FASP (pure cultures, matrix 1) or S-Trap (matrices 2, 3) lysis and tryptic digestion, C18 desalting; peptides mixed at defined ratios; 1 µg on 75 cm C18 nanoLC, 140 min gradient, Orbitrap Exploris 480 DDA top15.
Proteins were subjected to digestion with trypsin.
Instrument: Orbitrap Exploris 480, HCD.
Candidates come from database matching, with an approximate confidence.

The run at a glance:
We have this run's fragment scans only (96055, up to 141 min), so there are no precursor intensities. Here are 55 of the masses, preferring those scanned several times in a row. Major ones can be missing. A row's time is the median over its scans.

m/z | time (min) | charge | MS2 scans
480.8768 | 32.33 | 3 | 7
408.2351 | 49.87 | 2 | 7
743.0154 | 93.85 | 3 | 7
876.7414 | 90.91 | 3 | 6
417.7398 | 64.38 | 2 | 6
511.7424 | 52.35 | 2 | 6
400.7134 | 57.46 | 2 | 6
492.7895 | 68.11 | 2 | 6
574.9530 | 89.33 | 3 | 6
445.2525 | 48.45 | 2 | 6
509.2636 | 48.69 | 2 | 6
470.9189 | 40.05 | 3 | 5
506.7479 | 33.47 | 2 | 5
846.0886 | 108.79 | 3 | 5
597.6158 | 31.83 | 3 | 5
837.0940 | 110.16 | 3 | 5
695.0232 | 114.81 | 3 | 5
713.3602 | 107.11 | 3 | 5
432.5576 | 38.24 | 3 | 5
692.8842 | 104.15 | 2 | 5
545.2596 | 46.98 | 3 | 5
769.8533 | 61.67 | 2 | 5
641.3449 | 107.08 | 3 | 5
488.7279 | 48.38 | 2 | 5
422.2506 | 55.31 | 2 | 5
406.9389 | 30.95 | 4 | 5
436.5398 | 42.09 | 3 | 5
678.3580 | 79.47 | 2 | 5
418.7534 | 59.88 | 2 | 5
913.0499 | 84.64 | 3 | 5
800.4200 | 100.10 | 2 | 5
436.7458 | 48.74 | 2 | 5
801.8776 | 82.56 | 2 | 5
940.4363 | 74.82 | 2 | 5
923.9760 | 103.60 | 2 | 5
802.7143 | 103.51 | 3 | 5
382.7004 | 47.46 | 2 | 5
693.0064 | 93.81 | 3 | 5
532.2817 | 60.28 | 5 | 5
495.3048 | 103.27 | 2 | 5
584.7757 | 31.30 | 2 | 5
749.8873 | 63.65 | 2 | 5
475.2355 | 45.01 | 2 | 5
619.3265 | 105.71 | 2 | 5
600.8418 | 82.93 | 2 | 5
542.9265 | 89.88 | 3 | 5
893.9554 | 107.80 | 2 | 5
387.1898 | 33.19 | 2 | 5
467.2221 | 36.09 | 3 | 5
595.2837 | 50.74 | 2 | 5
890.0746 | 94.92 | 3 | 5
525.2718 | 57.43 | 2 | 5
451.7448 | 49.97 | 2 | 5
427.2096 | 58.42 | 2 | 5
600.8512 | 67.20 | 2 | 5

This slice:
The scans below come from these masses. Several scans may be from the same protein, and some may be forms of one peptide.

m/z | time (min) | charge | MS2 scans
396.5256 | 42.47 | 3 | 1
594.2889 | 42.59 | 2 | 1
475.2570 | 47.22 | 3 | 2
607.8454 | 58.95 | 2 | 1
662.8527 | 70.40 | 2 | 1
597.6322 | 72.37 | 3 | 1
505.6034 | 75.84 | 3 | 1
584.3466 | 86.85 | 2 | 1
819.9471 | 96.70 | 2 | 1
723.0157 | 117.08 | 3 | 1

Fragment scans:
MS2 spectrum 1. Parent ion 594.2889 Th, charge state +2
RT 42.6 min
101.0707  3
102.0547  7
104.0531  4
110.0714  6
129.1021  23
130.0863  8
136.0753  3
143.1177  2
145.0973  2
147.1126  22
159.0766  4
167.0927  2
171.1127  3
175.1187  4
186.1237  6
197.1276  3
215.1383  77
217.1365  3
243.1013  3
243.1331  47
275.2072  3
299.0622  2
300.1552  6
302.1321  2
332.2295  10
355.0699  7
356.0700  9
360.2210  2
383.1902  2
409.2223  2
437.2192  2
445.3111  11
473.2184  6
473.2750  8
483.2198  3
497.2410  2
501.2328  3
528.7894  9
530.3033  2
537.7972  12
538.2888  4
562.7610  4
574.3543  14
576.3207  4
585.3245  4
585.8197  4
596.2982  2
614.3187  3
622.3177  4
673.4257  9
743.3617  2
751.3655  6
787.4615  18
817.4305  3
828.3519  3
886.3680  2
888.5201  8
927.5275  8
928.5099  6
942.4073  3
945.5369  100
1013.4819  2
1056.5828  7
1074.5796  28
Identified fragments: 102.0547 [E immonium], 110.0714 [H immonium], 129.1021 [y1-H2O], 130.0863 [y1-NH3], 147.1126 [y1], 215.1383 [a2], 243.1331 [b2], 300.1552 [b3], 360.2210 [y3], 409.2223 [a4], 437.2192 [b4], 473.2184 [y8++], 622.3177 [y5], 751.3655 [y6], 828.3519 [b7], 942.4073 [b8]
Top candidate: IEGHEFDNVK (0.99)
From: Helicase (RL4618, Q1MAD7, Rhizobium johnstonii)
Another precursor seems to contribute: LEGTNVELGKK/2 at m/z 594.34, with 275.2072 [y2], 332.2295 [y3], 445.3111 [y4], 574.3543 [y5], 673.4257 [y6], 743.3617 [b7], 787.4615 [y7], 888.5201 [y8], 945.5369 [y9], 1074.5796 [y10]

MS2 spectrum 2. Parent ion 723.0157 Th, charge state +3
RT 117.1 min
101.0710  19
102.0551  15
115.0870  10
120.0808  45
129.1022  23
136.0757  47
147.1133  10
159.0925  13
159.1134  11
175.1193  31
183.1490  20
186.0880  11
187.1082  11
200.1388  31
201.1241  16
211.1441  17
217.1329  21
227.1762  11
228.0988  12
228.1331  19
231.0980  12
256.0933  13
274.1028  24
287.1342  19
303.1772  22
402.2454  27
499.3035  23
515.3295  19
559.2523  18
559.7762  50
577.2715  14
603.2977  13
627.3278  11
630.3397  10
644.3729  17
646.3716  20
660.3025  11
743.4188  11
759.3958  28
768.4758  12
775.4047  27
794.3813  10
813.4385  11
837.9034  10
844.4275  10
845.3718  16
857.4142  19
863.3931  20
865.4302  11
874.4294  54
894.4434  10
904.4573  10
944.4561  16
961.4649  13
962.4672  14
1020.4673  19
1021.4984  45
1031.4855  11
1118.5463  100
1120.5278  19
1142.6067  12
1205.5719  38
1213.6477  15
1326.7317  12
Identified fragments: 101.0710 [Q immonium], 102.0551 [E immonium], 120.0808 [F immonium], 159.1134 [internal VS-CO], 175.1193 [y1], 186.0880 [internal GQ], 187.1082 [internal VS], 200.1388 [internal QV-CO], 201.1241 [internal VT], 228.1331 [internal QV], 256.0933 [b3-H2O], 274.1028 [b3], 287.1342 [internal TGQ], 303.1772 [y2], 402.2454 [y3], 515.3295 [y4], 559.2523 [b6-H2O], 559.7762 [y9++], 577.2715 [b6], 603.2977 [y10++], 644.3729 [y5], 660.3025 [b7-H2O], 759.3958 [y6], 845.3718 [b9-H2O], 857.4142 [y7-NH3], 863.3931 [b9], 865.4302 [y16-NH3++], 874.4294 [y7], 944.4561 [b10-H2O], 962.4672 [b10], 1021.4984 [y8], 1031.4855 [b11-H2O], 1118.5463 [y9], 1205.5719 [y10]
Top candidate: DGTFGVTGQVSPFDDELVQR (0.99)
From: Helicase (RL4618, Q1MAD7, Rhizobium johnstonii)

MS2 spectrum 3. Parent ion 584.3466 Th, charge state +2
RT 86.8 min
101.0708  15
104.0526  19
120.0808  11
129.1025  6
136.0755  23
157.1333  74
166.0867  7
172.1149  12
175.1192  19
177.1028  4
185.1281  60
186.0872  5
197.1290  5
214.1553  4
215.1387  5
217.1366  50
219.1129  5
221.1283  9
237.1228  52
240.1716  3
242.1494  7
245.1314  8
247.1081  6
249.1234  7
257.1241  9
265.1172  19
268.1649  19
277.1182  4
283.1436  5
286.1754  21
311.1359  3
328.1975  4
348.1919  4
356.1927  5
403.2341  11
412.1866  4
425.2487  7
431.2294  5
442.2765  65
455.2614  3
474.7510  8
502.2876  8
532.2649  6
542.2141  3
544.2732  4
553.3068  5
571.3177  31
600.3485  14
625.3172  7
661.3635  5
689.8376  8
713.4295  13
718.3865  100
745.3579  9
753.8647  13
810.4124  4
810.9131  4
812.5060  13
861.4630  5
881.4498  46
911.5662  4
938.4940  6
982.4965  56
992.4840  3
Identified fragments: 175.1192 [y1], 186.0872 [b3], 257.1241 [b4], 328.1975 [a5], 356.1927 [b5], 455.2614 [b6], 600.3485 [y6], 713.4295 [y7], 812.5060 [y8], 911.5662 [y9]
Top candidate: GGAAVVLGALSPR (0.90)
From: Helicase (RL4618, Q1MAD7, Rhizobium johnstonii)
Another precursor seems to contribute: ALTYFEPGLR/2 at m/z 583.81, with 185.1281 [b2], 286.1754 [b3], 442.2765 [y4], 571.3177 [y5], 718.3865 [y6], 881.4498 [y7], 982.4965 [y8]

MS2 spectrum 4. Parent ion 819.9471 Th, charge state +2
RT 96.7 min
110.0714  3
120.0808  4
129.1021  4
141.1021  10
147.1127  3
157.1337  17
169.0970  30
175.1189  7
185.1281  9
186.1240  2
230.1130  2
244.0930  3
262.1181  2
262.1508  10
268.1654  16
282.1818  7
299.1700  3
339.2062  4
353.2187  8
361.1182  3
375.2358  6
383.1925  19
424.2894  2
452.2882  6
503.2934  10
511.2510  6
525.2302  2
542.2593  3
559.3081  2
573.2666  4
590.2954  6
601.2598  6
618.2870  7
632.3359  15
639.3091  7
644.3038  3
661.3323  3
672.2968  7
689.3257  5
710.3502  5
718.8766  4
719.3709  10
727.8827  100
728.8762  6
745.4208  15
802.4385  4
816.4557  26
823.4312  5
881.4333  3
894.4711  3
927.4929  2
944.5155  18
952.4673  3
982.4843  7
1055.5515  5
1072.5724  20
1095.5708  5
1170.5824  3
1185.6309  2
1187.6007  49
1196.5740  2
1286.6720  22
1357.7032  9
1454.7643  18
Identified fragments: 141.1021 [internal PA-CO], 157.1337 [a2], 169.0970 [internal PA], 175.1189 [y1], 185.1281 [b2], 244.0930 [internal DQ], 262.1508 [y2], 268.1654 [internal PAV], 282.1818 [b3], 353.2187 [b4], 375.2358 [y3], 383.1925 [internal PAVD], 424.2894 [a5], 452.2882 [b5], 503.2934 [y4], 511.2510 [internal PAVDQ], 632.3359 [y5], 639.3091 [internal PAVDQQ], 718.8766 [y13-H2O++], 719.3709 [y13-NH3++], 727.8827 [y13++], 745.4208 [y6], 816.4557 [y7], 823.4312 [b8], 894.4711 [b9], 927.4929 [y8-NH3], 944.5155 [y8], 1055.5515 [y9-NH3], 1072.5724 [y9], 1170.5824 [y10-NH3], 1187.6007 [y10], 1286.6720 [y11], 1357.7032 [y12], 1454.7643 [y13]
Top candidate: ALPAVDQQALEQLSR (0.99)
From: Helicase (RL4618, Q1MAD7, Rhizobium johnstonii)
Another precursor seems to contribute: LANNMLTTYLGGDAGK/2 at m/z 819.91, with 147.1127 [y1], 299.1700 [b3], 881.4333 [y9], 982.4843 [y10], 1095.5708 [y11]

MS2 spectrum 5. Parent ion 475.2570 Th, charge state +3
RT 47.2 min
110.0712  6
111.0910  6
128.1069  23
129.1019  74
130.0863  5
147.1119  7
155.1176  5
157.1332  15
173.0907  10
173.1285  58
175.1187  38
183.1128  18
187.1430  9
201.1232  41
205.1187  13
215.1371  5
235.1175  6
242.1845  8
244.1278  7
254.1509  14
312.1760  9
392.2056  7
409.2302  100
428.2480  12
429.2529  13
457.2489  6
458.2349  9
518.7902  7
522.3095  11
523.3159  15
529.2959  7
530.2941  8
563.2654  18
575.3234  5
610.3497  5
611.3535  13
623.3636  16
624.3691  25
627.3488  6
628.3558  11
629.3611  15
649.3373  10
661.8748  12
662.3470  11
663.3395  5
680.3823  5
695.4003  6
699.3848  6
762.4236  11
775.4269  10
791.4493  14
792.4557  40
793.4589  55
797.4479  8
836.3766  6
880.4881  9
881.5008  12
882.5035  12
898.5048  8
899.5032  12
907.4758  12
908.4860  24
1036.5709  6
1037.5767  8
Identified fragments: 110.0712 [H immonium], 129.1019 [a2], 130.0863 [y1-NH3], 147.1119 [y1], 530.2941 [y10++], 563.2654 [y5], 649.3373 [b7], 662.3470 [y6], 762.4236 [b8], 775.4269 [y7]
Top candidate: VGAHNVALVTGEEK (0.90)
From: Helicase (RL4618, Q1MAD7, Rhizobium johnstonii)

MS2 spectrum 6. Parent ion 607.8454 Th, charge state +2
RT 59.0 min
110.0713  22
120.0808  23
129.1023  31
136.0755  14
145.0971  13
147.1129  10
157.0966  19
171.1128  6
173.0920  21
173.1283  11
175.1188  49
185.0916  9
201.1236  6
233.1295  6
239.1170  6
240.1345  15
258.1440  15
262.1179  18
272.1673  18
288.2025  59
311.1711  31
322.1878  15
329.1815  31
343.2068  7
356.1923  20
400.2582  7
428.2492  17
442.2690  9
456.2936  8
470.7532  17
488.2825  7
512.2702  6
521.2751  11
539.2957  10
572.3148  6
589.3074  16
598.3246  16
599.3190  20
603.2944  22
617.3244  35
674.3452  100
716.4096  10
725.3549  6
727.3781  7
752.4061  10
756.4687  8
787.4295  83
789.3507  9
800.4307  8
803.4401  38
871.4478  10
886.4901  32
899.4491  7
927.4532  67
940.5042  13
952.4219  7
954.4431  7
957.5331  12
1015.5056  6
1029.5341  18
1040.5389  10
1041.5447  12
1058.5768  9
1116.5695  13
Identified fragments: 129.1023 [a2], 145.0971 [internal TA-CO], 147.1129 [y1], 157.0966 [b2], 171.1128 [internal AV], 173.0920 [internal TA], 173.1283 [internal VT-CO], 201.1236 [internal VT], 240.1345 [b3-H2O], 258.1440 [b3], 311.1711 [b4-H2O], 329.1815 [b4], 428.2492 [b5], 470.7532 [y10-NH3++], 617.3244 [y6], 674.3452 [y7], 787.4295 [y8], 886.4901 [y9], 940.5042 [y10-NH3], 957.5331 [y10], 1058.5768 [y11]
Top candidate: GVTAVLGPTNTGK (0.90)
From: Helicase (RL4618, Q1MAD7, Rhizobium johnstonii)

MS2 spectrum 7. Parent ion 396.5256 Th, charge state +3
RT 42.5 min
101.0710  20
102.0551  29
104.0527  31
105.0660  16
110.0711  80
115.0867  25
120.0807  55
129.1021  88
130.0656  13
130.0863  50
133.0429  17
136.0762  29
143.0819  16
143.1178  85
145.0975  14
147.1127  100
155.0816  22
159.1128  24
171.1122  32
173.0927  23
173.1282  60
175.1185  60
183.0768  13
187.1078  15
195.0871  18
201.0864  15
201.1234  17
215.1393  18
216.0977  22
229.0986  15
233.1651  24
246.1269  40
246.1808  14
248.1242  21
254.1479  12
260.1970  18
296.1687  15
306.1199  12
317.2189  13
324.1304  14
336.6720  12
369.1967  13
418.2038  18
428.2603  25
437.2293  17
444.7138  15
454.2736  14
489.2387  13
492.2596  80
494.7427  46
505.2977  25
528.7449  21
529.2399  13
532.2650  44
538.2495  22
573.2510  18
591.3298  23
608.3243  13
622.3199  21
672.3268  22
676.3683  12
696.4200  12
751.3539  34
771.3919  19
Identified fragments: 102.0551 [E immonium], 110.0711 [H immonium], 120.0807 [F immonium], 129.1021 [y1-H2O], 130.0863 [y1-NH3], 147.1127 [y1], 215.1393 [a2], 246.1808 [y2], 306.1199 [internal EGH-H2O], 324.1304 [internal EGH], 444.7138 [y7++], 528.7449 [y9-H2O++], 622.3199 [y5]
Top candidate: IEGHEFDNVK (0.99)
From: Helicase (RL4618, Q1MAD7, Rhizobium johnstonii)

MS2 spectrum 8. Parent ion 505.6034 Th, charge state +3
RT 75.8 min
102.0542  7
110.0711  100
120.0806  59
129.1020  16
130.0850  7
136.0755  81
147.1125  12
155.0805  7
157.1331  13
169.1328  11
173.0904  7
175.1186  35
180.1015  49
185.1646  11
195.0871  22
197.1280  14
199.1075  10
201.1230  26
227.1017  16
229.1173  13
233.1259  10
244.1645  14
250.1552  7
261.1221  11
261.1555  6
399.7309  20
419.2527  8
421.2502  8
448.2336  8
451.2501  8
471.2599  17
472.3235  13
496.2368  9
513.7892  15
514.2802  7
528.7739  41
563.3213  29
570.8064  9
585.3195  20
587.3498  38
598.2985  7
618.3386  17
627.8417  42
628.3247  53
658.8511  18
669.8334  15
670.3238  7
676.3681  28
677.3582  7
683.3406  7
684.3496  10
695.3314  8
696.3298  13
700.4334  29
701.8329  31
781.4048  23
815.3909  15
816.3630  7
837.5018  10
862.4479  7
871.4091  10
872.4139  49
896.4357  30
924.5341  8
Identified fragments: 102.0542 [E immonium], 136.0755 [Y immonium], 175.1186 [y1], 233.1259 [a2], 250.1552 [y4++], 261.1221 [b2], 399.7309 [y7++], 451.2501 [y12+++], 513.7892 [y9++], 563.3213 [y10++], 627.8417 [y11++], 676.3681 [y12++]
Top candidate: YPEVIDLADRPAR (0.99)
From: Helicase (RL4618, Q1MAD7, Rhizobium johnstonii)

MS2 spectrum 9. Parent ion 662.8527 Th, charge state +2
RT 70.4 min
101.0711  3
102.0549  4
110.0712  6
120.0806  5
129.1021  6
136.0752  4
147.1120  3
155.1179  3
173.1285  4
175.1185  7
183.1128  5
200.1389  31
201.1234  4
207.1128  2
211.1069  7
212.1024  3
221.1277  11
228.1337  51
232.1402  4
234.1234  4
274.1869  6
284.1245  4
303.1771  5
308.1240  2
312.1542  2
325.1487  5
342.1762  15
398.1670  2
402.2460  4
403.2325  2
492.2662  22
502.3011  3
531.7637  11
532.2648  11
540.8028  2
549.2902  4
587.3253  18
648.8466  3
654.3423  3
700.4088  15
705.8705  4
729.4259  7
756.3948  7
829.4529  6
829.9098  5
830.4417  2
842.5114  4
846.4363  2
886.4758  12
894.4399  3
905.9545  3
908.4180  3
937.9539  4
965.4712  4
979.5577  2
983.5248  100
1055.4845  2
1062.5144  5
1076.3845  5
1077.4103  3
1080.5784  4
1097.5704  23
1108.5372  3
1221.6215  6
Identified fragments: 101.0711 [Q immonium], 102.0549 [E immonium], 175.1185 [y1], 200.1389 [a2], 211.1069 [b2-NH3], 212.1024 [internal NP], 228.1337 [b2], 232.1402 [y2], 284.1245 [internal PGE], 303.1771 [y3], 325.1487 [b3-NH3], 342.1762 [b3], 398.1670 [internal NPGE], 402.2460 [y4], 492.2662 [y10++], 549.2902 [y11++], 587.3253 [y6], 654.3423 [p-NH3++], 700.4088 [y7], 829.4529 [y8], 886.4758 [y9], 983.5248 [y10], 1097.5704 [y11]
Top candidate: NLNPGELGQVAGR (0.99)
From: Helicase (RL4618, Q1MAD7, Rhizobium johnstonii)
Another precursor seems to contribute: LSEM[Oxidation]TNSETHLNIVEVR/3 at m/z 663.33, with 201.1234 [b2], 274.1869 [y2], 403.2325 [y3], 502.3011 [y4], 729.4259 [y6], 842.5114 [y7]

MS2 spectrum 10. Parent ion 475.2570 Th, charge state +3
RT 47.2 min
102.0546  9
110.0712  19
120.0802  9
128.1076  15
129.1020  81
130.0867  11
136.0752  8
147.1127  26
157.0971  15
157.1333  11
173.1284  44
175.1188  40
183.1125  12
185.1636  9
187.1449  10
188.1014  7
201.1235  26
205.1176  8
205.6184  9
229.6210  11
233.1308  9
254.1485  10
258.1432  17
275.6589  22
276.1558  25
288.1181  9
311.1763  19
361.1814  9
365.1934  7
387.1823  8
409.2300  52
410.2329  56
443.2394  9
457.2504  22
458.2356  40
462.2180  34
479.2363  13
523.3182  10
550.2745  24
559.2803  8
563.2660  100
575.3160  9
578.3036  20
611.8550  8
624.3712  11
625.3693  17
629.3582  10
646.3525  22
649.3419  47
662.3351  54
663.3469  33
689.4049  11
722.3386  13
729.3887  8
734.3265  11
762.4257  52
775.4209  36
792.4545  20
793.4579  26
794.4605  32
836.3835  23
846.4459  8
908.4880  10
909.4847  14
Same precursor as scan 5 and at about the same time. The peaks in common include that scan's b7, b8, y1, y5, y6 and y7.
Identified fragments: 102.0546 [E immonium], 110.0712 [H immonium], 129.1020 [a2], 130.0867 [y1-NH3], 147.1127 [y1], 157.0971 [b2], 173.1284 [internal VT-CO], 183.1125 [internal VT-H2O], 201.1235 [internal VT], 258.1432 [y2-H2O], 276.1558 [y2], 288.1181 [internal TGE], 365.1934 [b4], 462.2180 [y4], 479.2363 [b5], 563.2660 [y5], 578.3036 [b6], 649.3419 [b7], 662.3351 [y6], 762.4257 [b8], 775.4209 [y7]
Top candidate: VGAHNVALVTGEEK (0.99)
From: Helicase (RL4618, Q1MAD7, Rhizobium johnstonii)

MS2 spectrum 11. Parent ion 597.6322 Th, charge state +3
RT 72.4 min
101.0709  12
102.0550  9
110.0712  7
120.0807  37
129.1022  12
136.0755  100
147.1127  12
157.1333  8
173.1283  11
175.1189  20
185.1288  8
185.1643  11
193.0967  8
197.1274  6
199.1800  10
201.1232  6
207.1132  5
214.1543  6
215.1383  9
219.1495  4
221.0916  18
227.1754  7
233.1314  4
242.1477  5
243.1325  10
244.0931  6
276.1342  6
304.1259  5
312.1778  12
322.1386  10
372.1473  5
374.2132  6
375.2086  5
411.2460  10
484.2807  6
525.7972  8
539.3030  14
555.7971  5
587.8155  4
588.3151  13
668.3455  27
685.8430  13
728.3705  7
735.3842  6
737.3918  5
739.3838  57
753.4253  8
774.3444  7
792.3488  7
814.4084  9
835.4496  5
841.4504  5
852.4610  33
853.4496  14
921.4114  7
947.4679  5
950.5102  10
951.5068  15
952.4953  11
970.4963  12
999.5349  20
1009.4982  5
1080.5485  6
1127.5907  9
Identified fragments: 101.0709 [Q immonium], 102.0550 [E immonium], 110.0712 [H immonium], 120.0807 [F immonium], 136.0755 [Y immonium], 157.1333 [internal LA-CO], 173.1283 [internal TV-CO], 175.1189 [y1], 185.1288 [internal LA], 193.0967 [a2], 201.1232 [internal TV], 221.0916 [b2], 244.0931 [internal NE], 276.1342 [internal QF], 304.1259 [b3-H2O], 312.1778 [y2], 322.1386 [b3], 411.2460 [y3], 539.3030 [y4], 668.3455 [y5], 685.8430 [y11++], 735.3842 [y12++], 739.3838 [y6], 774.3444 [b7-H2O], 792.3488 [b7], 814.4084 [y14++], 852.4610 [y7], 921.4114 [b8-H2O], 999.5349 [y8], 1127.5907 [y9]
Top candidate: YGTVNEQFLAEQVHR (0.99)
From: Helicase (RL4618, Q1MAD7, Rhizobium johnstonii)

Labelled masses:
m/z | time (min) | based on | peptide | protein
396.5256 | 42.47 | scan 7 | IEGHEFDNVK | Helicase (Q1MAD7)
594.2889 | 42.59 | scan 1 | IEGHEFDNVK | Helicase (Q1MAD7)
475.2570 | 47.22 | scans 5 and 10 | VGAHNVALVTGEEK | Helicase (Q1MAD7)
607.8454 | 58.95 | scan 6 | GVTAVLGPTNTGK | Helicase (Q1MAD7)
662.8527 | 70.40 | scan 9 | NLNPGELGQVAGR | Helicase (Q1MAD7)
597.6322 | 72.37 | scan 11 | YGTVNEQFLAEQVHR | Helicase (Q1MAD7)
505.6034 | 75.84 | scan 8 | YPEVIDLADRPAR | Helicase (Q1MAD7)
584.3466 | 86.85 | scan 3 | GGAAVVLGALSPR | Helicase (Q1MAD7)
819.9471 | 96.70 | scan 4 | ALPAVDQQALEQLSR | Helicase (Q1MAD7)
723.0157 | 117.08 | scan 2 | DGTFGVTGQVSPFDDELVQR | Helicase (Q1MAD7)

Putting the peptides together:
- Scans 1, 2, 3, 4, 5, 6, 7, 8, 9, 10 and 11: 9 peptides of Helicase (RL4618, Q1MAD7, Rhizobium johnstonii). These scans cover residues 14-26, 61-74, 196-208, 257-269, 276-305, 338-365 and 400-414 of its 1090 residues.